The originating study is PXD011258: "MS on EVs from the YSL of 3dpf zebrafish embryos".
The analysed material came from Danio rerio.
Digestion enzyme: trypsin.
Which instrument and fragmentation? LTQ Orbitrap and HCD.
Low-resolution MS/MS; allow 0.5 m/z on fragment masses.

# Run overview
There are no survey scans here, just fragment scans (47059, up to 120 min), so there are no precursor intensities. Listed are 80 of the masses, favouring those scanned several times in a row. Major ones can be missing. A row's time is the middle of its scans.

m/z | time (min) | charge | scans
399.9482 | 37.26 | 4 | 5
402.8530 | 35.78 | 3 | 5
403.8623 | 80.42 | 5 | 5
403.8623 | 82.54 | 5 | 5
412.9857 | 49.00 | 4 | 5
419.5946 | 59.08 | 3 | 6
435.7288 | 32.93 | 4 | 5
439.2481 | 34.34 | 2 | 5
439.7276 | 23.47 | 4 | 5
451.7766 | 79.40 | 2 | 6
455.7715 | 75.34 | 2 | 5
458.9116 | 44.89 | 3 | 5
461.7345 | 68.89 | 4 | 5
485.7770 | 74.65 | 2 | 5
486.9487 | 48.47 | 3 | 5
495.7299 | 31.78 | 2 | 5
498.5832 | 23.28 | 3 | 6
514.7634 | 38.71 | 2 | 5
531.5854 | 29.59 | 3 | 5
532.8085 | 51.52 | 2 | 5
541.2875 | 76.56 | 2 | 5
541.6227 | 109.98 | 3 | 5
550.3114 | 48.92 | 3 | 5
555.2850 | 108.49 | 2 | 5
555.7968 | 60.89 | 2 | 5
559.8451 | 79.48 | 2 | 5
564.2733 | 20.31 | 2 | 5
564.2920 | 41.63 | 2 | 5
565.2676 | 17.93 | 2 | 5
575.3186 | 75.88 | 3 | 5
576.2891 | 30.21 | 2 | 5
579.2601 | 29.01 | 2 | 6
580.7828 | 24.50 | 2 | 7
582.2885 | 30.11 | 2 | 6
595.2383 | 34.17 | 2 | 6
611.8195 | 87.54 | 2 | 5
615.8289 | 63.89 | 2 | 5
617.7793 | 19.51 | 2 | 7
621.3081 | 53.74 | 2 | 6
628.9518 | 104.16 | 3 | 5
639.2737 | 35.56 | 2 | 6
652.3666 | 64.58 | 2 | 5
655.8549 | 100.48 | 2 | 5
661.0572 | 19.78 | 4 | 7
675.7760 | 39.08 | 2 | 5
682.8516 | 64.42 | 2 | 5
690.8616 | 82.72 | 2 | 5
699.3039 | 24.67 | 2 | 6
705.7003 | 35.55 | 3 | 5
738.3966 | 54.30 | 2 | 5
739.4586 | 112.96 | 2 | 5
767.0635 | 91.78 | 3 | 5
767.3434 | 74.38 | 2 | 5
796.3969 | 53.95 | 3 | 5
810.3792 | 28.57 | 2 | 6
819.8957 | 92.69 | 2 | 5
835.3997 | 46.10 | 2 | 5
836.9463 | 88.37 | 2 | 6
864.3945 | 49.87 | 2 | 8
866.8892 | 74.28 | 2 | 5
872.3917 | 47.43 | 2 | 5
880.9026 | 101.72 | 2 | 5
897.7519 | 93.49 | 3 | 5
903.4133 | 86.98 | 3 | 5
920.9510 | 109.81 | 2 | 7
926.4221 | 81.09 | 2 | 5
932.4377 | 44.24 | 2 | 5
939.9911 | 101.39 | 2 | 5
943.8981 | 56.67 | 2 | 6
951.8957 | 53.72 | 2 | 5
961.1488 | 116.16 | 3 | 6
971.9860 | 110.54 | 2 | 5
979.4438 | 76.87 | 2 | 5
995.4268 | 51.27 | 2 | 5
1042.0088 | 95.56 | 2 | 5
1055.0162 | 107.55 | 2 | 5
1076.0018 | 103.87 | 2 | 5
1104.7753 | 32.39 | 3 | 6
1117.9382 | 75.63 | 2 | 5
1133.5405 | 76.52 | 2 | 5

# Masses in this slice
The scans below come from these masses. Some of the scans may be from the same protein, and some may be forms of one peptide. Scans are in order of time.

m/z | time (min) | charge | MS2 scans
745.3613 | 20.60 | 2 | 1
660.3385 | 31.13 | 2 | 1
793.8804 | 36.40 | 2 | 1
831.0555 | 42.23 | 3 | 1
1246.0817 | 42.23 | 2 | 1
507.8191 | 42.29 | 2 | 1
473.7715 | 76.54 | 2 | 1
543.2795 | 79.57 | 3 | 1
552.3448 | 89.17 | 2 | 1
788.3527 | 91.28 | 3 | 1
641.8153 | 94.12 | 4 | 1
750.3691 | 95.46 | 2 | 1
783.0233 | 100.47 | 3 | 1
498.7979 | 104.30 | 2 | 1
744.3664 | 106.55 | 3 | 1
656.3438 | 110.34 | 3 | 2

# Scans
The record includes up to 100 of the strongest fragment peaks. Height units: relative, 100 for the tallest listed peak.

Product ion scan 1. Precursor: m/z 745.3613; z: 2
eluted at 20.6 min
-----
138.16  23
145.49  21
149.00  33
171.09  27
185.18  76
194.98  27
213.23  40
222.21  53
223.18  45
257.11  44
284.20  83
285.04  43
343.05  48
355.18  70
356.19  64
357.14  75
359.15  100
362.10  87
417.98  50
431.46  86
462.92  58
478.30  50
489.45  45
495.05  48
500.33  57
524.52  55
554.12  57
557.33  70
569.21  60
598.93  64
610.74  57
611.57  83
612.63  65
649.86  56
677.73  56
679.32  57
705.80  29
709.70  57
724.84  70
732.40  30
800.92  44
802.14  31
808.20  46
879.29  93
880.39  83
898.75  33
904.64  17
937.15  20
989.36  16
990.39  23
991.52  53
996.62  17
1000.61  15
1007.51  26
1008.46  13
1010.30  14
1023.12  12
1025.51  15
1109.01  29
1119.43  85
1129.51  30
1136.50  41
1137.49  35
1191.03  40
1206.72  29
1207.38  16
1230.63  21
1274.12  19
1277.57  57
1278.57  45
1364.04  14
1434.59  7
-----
Interpretation: [Acetyl]-AVAAQQAESESTQK [fairly confident]
From: Opsin-1, short-wave-sensitive 1 (opn1sw1, Q9W6A9)
Fragment assignments: {"185.18": "a2", "194.98": "b2-H2O", "213.23": "b2", "257.11": "y2-H2O", "284.20": "b3", "355.18": "b4", "679.32": "y6", "808.20": "y7", "879.29": "y8", "989.36": "y9-H2O", "990.39": "y9-NH3", "1007.51": "y9", "1008.46": "y9+i", "1010.30": "b10-NH3", "1206.72": "y11", "1277.57": "y12", "1278.57": "y12+i"}

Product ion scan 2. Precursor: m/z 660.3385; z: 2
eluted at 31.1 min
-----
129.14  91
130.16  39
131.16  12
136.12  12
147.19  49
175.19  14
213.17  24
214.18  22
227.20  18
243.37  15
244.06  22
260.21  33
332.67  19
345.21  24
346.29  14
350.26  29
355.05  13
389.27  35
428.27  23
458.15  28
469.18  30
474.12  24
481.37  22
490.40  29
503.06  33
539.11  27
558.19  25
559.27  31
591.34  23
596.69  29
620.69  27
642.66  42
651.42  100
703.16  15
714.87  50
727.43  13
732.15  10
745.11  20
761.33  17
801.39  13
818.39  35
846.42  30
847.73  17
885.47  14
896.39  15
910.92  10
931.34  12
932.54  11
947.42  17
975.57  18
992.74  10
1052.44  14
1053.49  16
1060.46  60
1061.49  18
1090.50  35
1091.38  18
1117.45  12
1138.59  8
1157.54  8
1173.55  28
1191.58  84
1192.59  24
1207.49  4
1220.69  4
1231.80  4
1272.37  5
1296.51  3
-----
Interpretation: KTDESAEGIELK [confident]
From: Large neutral amino acids transporter small subunit 2 (slc7a8a, E7EXU6)
Fragment assignments: {"129.14": "y1-H2O", "147.19": "y1", "213.17": "b2-NH3", "260.21": "y2", "345.21": "b3", "389.27": "y3", "474.12": "b4", "559.27": "y5", "651.42": "p-H2O^2", "761.33": "b7", "801.39": "b8-NH3", "818.39": "b8", "846.42": "y8", "931.34": "b9", "975.57": "y9", "1060.46": "b10", "1061.49": "b10+i", "1090.50": "y10", "1091.38": "y10+i", "1173.55": "b11", "1191.58": "y11", "1192.59": "y11+i"}

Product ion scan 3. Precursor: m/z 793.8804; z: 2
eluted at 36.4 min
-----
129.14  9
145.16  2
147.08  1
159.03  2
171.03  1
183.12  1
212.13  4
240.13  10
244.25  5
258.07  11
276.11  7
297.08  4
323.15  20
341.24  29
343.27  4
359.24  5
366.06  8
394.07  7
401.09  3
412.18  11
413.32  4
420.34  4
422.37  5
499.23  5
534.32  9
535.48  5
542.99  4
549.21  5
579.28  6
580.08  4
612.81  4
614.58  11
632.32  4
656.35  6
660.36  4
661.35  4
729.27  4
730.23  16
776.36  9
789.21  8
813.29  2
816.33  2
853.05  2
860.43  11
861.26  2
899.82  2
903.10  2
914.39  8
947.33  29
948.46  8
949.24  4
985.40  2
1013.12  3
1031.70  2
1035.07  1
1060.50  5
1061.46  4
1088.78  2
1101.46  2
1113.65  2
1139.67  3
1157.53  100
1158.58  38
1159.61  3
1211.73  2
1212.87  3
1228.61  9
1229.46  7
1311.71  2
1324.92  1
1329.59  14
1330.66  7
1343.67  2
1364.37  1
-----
Interpretation: EQTAPLSAEGEETPK [confident]
From: Large neutral amino acids transporter small subunit 2 (slc7a8a, E7EXU6)
Fragment assignments: {"129.14": "y1-H2O", "147.08": "y1", "240.13": "b2-H2O", "244.25": "y2", "258.07": "b2", "341.24": "b3-H2O", "359.24": "b3", "412.18": "b4-H2O", "413.32": "b4-H2O+i", "499.23": "a5", "579.28": "y11^2", "614.58": "y12^2", "660.36": "y6", "729.27": "y14^2", "789.21": "y7", "860.43": "y8", "861.26": "y8+i", "947.33": "y9", "948.46": "y9+i", "1060.50": "y10", "1061.46": "y10+i", "1139.67": "y11-H2O", "1157.53": "y11", "1158.58": "y11+i", "1228.61": "y12", "1229.46": "y12+i", "1329.59": "y13", "1330.66": "y13+i"}

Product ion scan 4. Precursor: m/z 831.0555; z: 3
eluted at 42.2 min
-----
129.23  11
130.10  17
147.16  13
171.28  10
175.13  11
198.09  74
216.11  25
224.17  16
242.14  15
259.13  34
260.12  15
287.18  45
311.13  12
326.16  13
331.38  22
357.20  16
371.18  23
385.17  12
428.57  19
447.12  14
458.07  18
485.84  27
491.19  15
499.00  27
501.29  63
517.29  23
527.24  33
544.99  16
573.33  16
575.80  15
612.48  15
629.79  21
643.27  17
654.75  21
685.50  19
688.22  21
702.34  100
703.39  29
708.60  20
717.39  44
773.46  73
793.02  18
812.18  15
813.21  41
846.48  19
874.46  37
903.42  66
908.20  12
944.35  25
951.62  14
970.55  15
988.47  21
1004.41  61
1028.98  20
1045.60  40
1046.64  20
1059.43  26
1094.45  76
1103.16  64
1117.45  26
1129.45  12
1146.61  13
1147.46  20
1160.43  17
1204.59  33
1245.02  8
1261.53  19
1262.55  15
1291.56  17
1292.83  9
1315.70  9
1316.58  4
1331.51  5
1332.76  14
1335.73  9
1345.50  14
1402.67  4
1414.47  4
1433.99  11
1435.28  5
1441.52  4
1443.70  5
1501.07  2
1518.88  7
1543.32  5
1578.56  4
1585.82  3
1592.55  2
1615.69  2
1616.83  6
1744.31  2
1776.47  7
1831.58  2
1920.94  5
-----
Interpretation: GSAAPSTASEDGGAADTGNTAGQSVALK [confident]
From: Large neutral amino acids transporter small subunit 2 (slc7a8a, E7EXU6)
Fragment assignments: {"130.10": "y1-NH3", "147.16": "y1", "198.09": "b3-H2O", "216.11": "b3", "242.14": "y2-H2O", "259.13": "y5^2 or a4", "287.18": "b4", "331.38": "y3", "517.29": "y5", "643.27": "b8", "702.34": "y7 or y15^2", "773.46": "y8", "874.46": "y9", "951.62": "y21-H2O^2", "970.55": "y10-H2O", "988.47": "y10", "1045.60": "y11", "1046.64": "y11+i", "1103.16": "y24^2", "1146.61": "y12", "1261.53": "y13", "1262.55": "y13+i", "1315.70": "y14-NH3", "1316.58": "y14-NH3+i", "1332.76": "y14", "1345.50": "b16", "1443.70": "y16-NH3", "1615.69": "y18-NH3"}

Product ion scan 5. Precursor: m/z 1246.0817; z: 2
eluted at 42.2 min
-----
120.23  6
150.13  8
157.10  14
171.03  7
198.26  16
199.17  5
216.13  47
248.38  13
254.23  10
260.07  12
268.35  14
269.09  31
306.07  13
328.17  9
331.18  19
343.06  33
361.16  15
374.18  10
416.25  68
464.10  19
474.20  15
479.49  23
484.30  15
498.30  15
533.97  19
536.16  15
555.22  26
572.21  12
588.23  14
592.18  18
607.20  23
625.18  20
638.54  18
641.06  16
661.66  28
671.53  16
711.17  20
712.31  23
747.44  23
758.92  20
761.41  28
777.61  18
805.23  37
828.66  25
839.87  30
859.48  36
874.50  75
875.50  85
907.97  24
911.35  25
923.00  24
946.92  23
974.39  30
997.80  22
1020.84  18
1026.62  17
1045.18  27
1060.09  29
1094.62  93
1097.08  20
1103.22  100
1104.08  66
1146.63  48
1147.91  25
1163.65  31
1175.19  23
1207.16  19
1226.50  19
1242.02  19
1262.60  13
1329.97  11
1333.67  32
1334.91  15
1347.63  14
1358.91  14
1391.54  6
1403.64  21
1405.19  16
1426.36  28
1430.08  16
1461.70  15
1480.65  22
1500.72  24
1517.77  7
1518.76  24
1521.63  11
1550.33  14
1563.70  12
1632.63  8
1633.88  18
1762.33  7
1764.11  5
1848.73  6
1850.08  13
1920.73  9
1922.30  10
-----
The same neutral mass as scan 4, in a different charge state and at about the same time. The peaks in common include scan 4's b3, y3, y9, y12 and y24^2.
Interpretation: GSAAPSTASEDGGAADTGNTAGQSVALK [fairly confident]
From: Large neutral amino acids transporter small subunit 2 (slc7a8a, E7EXU6)
Fragment assignments: {"216.13": "b3", "260.07": "y2", "269.09": "b4-H2O", "331.18": "y3", "572.21": "b7", "712.31": "b9-H2O", "859.48": "b10", "874.50": "y9", "974.39": "b11", "1103.22": "y24^2", "1146.63": "y12", "1403.64": "y15", "1500.72": "y17-NH3", "1517.77": "y17", "1632.63": "y18", "1848.73": "y20"}

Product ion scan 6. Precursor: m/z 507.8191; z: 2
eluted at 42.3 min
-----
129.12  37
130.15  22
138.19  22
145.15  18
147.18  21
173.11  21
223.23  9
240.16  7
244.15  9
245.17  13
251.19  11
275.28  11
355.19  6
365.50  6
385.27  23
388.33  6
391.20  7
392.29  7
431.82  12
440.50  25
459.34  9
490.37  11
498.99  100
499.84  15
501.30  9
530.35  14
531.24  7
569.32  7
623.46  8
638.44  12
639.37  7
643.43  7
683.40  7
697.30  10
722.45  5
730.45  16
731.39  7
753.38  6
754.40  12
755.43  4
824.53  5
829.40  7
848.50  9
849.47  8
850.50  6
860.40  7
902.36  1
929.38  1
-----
Interpretation: QGVSLAALKK [confident]
From: Histone H1 (si:dkey-261m9.12, E7F5A4)
Fragment assignments: {"129.12": "y1-H2O", "147.18": "y1", "275.28": "y2", "355.19": "b4-NH3", "388.33": "y3", "459.34": "y4", "498.99": "p-H2O^2", "530.35": "y5", "643.43": "y6", "722.45": "b8-H2O", "730.45": "y7", "731.39": "y7+i"}

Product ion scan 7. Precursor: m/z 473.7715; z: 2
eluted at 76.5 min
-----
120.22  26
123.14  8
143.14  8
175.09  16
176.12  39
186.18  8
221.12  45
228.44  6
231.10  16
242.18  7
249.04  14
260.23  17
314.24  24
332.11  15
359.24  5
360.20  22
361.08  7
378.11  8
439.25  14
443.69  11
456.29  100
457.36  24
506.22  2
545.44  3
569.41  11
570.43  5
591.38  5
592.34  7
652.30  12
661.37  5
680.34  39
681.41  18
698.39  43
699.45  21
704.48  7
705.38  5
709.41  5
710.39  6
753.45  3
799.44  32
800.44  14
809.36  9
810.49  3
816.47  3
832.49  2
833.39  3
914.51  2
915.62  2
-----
Interpretation: FTELPLAR [confident]
From: Protein capicua homolog (cicb, A0A8M2BKS3)
Fragment assignments: {"175.09": "y1", "221.12": "a2", "231.10": "b2-H2O", "249.04": "b2", "359.24": "y3", "360.20": "b3-H2O", "378.11": "b3", "439.25": "y4-NH3", "456.29": "y4", "457.36": "y4+i", "569.41": "y5", "570.43": "y5+i", "698.39": "y6", "699.45": "y6+i", "799.44": "y7", "800.44": "y7+i"}

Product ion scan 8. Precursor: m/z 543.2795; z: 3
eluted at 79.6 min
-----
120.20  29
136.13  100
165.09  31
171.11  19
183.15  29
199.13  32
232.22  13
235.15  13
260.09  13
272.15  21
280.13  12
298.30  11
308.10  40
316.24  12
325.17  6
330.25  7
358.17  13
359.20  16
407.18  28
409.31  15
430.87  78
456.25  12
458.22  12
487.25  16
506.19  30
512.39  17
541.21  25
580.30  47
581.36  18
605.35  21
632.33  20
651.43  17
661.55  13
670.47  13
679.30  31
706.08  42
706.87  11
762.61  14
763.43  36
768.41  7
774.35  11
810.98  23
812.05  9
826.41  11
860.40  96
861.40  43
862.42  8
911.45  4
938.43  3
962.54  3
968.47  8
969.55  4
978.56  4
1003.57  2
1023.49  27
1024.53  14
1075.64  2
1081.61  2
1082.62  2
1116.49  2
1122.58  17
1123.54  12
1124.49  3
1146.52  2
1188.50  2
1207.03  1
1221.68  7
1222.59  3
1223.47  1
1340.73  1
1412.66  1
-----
Interpretation: FC[Carbamidomethyl]VVVYPMEEVKK [confident]
From: Large neutral amino acids transporter small subunit 2 (slc7a8a, E7EXU6)
Fragment assignments: {"136.13": "Y immonium", "280.13": "a2", "308.10": "b2", "407.18": "b3", "430.87": "y7^2", "506.19": "b4", "512.39": "y8^2", "605.35": "b5", "632.33": "y5", "763.43": "y6", "768.41": "b6", "860.40": "y7", "861.40": "y7+i", "968.47": "a8", "978.56": "b8-H2O", "1023.49": "y8", "1024.53": "y8+i", "1122.58": "y9", "1123.54": "y9+i", "1221.68": "y10", "1222.59": "y10+i"}

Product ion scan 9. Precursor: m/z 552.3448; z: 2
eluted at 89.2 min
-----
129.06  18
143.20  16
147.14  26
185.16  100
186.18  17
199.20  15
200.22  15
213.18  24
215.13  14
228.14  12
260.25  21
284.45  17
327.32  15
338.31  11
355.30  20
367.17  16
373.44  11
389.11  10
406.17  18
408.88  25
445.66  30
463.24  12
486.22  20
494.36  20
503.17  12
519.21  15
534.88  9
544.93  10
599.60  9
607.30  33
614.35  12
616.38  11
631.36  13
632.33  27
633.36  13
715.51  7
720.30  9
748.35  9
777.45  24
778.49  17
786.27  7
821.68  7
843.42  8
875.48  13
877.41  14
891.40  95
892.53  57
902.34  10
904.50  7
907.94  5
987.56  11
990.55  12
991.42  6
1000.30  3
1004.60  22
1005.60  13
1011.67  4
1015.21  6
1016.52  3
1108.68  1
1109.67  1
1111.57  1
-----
Interpretation: VLNYQILLK [confident]
From: HEAT repeat-containing protein 1 (heatr1, Q7SY48)
Fragment assignments: {"129.06": "y1-H2O", "147.14": "y1", "185.16": "a2", "213.18": "b2", "260.25": "y2", "327.32": "b3", "355.30": "y3-H2O", "486.22": "y4", "614.35": "y5", "777.45": "y6", "891.40": "y7", "892.53": "y7+i", "987.56": "y8-NH3", "1004.60": "y8", "1005.60": "y8+i"}

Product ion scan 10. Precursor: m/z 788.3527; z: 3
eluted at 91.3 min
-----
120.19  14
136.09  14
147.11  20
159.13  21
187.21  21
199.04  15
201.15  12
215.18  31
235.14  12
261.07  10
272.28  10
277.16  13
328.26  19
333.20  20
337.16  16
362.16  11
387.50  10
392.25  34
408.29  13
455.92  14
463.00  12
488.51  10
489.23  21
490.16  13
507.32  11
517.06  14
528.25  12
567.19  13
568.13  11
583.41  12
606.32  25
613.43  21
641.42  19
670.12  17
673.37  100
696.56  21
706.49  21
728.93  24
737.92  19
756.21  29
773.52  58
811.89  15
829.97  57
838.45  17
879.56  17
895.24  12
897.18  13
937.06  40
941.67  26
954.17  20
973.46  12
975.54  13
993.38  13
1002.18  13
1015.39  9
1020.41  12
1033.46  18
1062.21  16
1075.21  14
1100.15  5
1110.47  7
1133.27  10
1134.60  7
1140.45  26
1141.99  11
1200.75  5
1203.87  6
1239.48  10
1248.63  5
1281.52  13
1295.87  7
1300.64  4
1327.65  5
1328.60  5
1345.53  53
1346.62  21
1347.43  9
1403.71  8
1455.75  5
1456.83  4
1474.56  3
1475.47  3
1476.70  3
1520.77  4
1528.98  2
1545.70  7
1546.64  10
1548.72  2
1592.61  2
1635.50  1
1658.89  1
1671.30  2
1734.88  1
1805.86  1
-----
Interpretation: VDFEDVIAEPDGTHSM[Oxidation]DGVWK [confident]
From: Caveolin (cav3, Q6YLH7)
Fragment assignments: {"120.19": "F immonium", "147.11": "y1", "159.13": "W immonium", "187.21": "a2", "215.18": "b2", "333.20": "y2", "362.16": "b3", "488.51": "y8^2", "489.23": "y4", "567.19": "y10^2", "606.32": "b5", "673.37": "y12^2", "728.93": "y13-H2O^2", "737.92": "y13^2", "773.52": "y14^2", "829.97": "y15^2", "838.45": "y7", "879.56": "y16^2", "937.06": "y17^2", "975.54": "y8", "1075.21": "y19^2", "1100.15": "b20-H2O^2", "1248.63": "y11", "1327.65": "y12-H2O", "1328.60": "y12-NH3", "1345.53": "y12", "1346.62": "y12+i", "1474.56": "y13", "1475.47": "y13+i", "1545.70": "y14", "1658.89": "y15"}

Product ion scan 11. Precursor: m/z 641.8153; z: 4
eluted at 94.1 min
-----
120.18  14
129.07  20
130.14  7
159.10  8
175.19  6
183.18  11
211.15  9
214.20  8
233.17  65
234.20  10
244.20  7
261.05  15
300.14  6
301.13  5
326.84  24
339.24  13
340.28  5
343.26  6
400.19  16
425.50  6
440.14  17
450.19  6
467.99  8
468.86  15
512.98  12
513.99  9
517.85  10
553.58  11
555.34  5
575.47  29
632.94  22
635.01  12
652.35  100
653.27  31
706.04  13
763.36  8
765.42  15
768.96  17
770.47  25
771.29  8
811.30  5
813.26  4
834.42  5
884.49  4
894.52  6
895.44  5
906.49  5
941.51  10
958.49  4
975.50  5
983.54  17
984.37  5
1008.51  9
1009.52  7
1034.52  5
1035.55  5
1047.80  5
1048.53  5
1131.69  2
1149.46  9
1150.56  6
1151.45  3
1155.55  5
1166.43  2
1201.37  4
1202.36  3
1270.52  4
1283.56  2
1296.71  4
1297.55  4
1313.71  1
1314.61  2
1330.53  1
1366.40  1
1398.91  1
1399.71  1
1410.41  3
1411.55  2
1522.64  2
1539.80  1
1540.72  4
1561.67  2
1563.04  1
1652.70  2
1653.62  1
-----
Interpretation: FIPLKPC[Carbamidomethyl]FYQDFNEIPDQHR [confident]
From: Secretory carrier-associated membrane protein 5 (scamp5, Q6P0C7)
Fragment assignments: {"120.18": "F immonium", "175.19": "y1", "233.17": "a2", "261.05": "b2", "300.14": "b5^2", "326.84": "y5^2", "440.14": "y3", "555.34": "y4", "652.35": "y5", "653.27": "y5+i", "765.42": "y6", "768.96": "y18^3", "894.52": "y7", "983.54": "y15^2", "1008.51": "y8", "1149.46": "b9-NH3", "1150.56": "b9-NH3+i", "1155.55": "y9", "1270.52": "y10", "1561.67": "y12"}

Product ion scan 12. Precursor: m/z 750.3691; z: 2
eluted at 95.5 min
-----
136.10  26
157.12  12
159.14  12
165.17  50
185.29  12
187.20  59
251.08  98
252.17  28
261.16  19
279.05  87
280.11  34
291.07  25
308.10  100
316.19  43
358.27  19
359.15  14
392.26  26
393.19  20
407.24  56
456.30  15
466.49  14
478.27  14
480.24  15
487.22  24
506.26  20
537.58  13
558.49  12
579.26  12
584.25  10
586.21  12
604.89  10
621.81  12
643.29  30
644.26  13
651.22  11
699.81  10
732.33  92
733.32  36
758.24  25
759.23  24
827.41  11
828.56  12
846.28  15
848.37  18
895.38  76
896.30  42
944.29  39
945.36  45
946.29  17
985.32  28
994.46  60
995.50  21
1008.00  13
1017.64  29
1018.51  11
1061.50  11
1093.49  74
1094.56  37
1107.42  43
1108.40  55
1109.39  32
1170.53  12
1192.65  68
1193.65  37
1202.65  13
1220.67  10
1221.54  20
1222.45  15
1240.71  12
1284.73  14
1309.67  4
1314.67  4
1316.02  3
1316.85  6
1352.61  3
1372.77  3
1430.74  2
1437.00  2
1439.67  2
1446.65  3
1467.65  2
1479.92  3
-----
Relative to scan 8, the neutral mass is about 128.09 Da lighter. Recurring here: that scan's b2, b3 and b4. Shifted by that mass: scan 8's y7 to 732.33 (y6 here), y8 to 895.38 (y7 here), y9 to 994.46 (y8 here), y10 to 1093.49 (y9 here).
Interpretation: FC[Carbamidomethyl]VVVYPMEEVK [confident]
From: Large neutral amino acids transporter small subunit 2 (slc7a8a, E7EXU6)
Fragment assignments: {"136.10": "Y immonium", "291.07": "b2-NH3", "308.10": "b2", "407.24": "b3", "478.27": "a4", "487.22": "y4-NH3", "506.26": "b4", "732.33": "y6", "733.32": "y6+i", "895.38": "y7", "896.30": "y7+i", "994.46": "y8", "995.50": "y8+i", "1093.49": "y9", "1094.56": "y9+i", "1107.42": "b9-H2O", "1192.65": "y10", "1193.65": "y10+i", "1352.61": "y11"}

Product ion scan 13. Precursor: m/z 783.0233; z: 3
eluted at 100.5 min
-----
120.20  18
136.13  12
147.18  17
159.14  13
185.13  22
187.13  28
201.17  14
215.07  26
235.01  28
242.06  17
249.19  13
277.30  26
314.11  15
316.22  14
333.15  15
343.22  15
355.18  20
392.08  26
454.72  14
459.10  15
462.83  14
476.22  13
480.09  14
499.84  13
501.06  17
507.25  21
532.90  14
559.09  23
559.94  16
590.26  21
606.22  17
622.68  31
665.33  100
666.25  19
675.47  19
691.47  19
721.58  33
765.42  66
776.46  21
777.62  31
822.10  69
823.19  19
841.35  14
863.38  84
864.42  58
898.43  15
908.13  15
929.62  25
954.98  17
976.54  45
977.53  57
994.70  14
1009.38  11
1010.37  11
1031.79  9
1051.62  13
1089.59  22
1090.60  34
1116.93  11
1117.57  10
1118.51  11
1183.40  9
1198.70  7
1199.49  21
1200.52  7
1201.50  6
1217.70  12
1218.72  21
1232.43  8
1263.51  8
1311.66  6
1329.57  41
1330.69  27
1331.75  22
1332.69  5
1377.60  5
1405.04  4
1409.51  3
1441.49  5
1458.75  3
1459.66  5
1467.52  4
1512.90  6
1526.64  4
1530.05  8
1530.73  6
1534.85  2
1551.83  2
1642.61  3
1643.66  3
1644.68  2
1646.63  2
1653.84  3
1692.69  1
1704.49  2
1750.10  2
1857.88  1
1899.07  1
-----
Compared with scan 10, the neutral mass is about 15.99 Da lighter. Recurring here: that scan's b2, b5, y1 and y2. Shifted by that mass, divided by the ion's charge: that scan's y10^2 to 559.09, y11 to 1232.43, y12 to 1329.57, y12^2 to 665.33, y13 to 1458.75.
Interpretation: VDFEDVIAEPDGTHSMDGVWK [confident]
From: Caveolin (cav3, Q6YLH7)
Fragment assignments: {"120.20": "F immonium", "147.18": "y1", "159.14": "W immonium", "187.13": "a2", "215.07": "b2", "316.22": "y2-NH3", "333.15": "y2", "559.09": "y10^2", "606.22": "b5", "665.33": "y12^2", "765.42": "y14^2", "822.10": "y15^2", "863.38": "b16-H2O^2", "1117.57": "y10", "1232.43": "y11", "1311.66": "y12-H2O", "1329.57": "y12", "1330.69": "y12+i", "1441.49": "y13-NH3", "1458.75": "y13", "1642.61": "y15", "1643.66": "y15+i"}

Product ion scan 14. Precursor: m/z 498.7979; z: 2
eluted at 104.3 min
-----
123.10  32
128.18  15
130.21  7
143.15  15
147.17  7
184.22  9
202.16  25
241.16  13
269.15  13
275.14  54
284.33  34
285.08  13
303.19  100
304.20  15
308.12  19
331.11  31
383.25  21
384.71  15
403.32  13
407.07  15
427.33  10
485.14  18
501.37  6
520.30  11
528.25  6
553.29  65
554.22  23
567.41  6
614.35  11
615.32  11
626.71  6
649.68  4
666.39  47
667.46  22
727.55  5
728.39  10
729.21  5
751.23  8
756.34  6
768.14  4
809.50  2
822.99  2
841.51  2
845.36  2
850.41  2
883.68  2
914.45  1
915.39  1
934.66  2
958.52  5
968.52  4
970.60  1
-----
Interpretation: unassigned

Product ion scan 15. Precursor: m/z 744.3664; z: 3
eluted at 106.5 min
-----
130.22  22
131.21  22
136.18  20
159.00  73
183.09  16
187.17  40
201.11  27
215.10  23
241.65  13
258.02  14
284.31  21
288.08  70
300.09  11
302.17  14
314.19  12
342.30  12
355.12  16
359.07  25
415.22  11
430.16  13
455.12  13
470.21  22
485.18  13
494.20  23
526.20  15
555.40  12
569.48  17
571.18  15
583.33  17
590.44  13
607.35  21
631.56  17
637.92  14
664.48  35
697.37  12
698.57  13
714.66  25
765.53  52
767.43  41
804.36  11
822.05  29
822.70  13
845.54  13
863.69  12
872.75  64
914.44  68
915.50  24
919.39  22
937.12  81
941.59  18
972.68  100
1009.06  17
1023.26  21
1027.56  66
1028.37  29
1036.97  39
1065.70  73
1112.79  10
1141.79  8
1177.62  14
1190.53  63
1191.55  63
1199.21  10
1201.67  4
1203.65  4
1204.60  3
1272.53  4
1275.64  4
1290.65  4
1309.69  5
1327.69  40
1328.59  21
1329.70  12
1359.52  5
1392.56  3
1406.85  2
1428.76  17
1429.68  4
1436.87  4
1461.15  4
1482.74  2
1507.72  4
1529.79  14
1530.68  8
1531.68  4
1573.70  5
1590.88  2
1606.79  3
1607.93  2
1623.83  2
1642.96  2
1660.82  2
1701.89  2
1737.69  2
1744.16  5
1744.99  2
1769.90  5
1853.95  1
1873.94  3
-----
Interpretation: TGEAETITTHYLFC[Carbamidomethyl]LGVYR [confident]
From: ER lumen protein-retaining receptor 2 (kdelr2, Q6PEH1)
Fragment assignments: {"136.18": "Y immonium", "159.00": "b2", "288.08": "b3", "359.07": "b4", "470.21": "b5-H2O", "494.20": "y4", "571.18": "b6-H2O", "607.35": "y5", "664.48": "y10^2", "714.66": "y11^2", "765.53": "y12^2", "767.43": "y6", "822.05": "y13^2", "872.75": "y14^2", "914.44": "y7", "915.50": "y7+i", "937.12": "y15^2", "972.68": "y16^2", "1027.56": "y8", "1028.37": "y8+i", "1036.97": "y17^2", "1065.70": "y18^2", "1190.53": "y9", "1327.69": "y10", "1328.59": "y10+i", "1428.76": "y11", "1429.68": "y11+i", "1529.79": "y12", "1530.68": "y12+i", "1606.79": "b14-H2O", "1607.93": "b14-H2O+i", "1642.96": "y13", "1737.69": "b15"}

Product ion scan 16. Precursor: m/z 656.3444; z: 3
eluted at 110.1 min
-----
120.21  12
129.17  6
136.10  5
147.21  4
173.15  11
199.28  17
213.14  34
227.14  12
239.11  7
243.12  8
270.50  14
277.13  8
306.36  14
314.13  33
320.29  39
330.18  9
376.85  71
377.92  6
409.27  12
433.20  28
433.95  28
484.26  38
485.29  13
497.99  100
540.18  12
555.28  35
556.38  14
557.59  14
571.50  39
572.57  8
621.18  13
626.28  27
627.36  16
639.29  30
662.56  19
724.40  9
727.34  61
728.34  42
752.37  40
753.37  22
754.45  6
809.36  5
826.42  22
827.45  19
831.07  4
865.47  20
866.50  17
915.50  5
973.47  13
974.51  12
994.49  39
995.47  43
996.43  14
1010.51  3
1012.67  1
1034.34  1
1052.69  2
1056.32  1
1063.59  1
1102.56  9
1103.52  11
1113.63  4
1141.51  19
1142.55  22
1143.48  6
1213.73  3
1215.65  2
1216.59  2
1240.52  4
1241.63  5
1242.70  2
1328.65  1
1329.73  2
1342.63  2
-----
Interpretation: RDHMVLLEFVTAAGITHG [confident]
From: Green fluorescent protein (GFP, P42212, Aequorea victoria)
Fragment assignments: {"120.21": "F immonium", "129.17": "a1", "213.14": "y2", "243.12": "y5^2", "314.13": "y3", "320.29": "b5^2", "376.85": "b6^2", "409.27": "b3", "433.20": "b7^2", "484.26": "y5", "485.29": "y5+i", "497.99": "b8^2", "540.18": "b4", "555.28": "y6", "556.38": "y6+i", "571.50": "b9^2", "621.18": "b10^2 or b5-H2O", "626.28": "y7", "639.29": "b5", "662.56": "b11-H2O^2", "724.40": "a6", "727.34": "y8", "752.37": "b6", "753.37": "b6+i", "826.42": "y9", "865.47": "b7", "973.47": "y10", "994.49": "b8", "1102.56": "y11", "1141.51": "b9", "1215.65": "y12", "1240.52": "b10", "1328.65": "y13"}

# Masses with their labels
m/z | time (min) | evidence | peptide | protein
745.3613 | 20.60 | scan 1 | [Acetyl]-AVAAQQAESESTQK | opn1sw1
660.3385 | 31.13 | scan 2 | KTDESAEGIELK | slc7a8a
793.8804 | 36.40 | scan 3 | EQTAPLSAEGEETPK | slc7a8a
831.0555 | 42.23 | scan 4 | GSAAPSTASEDGGAADTGNTAGQSVALK | slc7a8a
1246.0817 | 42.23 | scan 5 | GSAAPSTASEDGGAADTGNTAGQSVALK | slc7a8a
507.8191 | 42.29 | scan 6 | QGVSLAALKK | si:dkey-261m9.12
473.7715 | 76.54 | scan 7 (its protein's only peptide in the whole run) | FTELPLAR | cicb (rests on one peptide)
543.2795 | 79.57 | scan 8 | FC[Carbamidomethyl]VVVYPMEEVKK | slc7a8a
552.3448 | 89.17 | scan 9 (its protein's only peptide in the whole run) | VLNYQILLK | heatr1 (rests on one peptide)
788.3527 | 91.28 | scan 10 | VDFEDVIAEPDGTHSM[Oxidation]DGVWK | cav3
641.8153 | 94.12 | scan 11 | FIPLKPC[Carbamidomethyl]FYQDFNEIPDQHR | scamp5
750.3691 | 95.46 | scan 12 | FC[Carbamidomethyl]VVVYPMEEVK | slc7a8a
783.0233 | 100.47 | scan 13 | VDFEDVIAEPDGTHSMDGVWK | cav3
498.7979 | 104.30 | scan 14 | not assigned | -
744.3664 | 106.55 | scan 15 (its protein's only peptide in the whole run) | TGEAETITTHYLFC[Carbamidomethyl]LGVYR | kdelr2 (rests on one peptide)
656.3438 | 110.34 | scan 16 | RDHMVLLEFVTAAGITHG | GFP

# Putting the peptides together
- Scans 2, 3, 4, 5, 8 and 12: 5 peptides of Large neutral amino acids transporter small subunit 2 (slc7a8a, E7EXU6). These scans cover residues 9-36 and 489-527 of its 531 residues.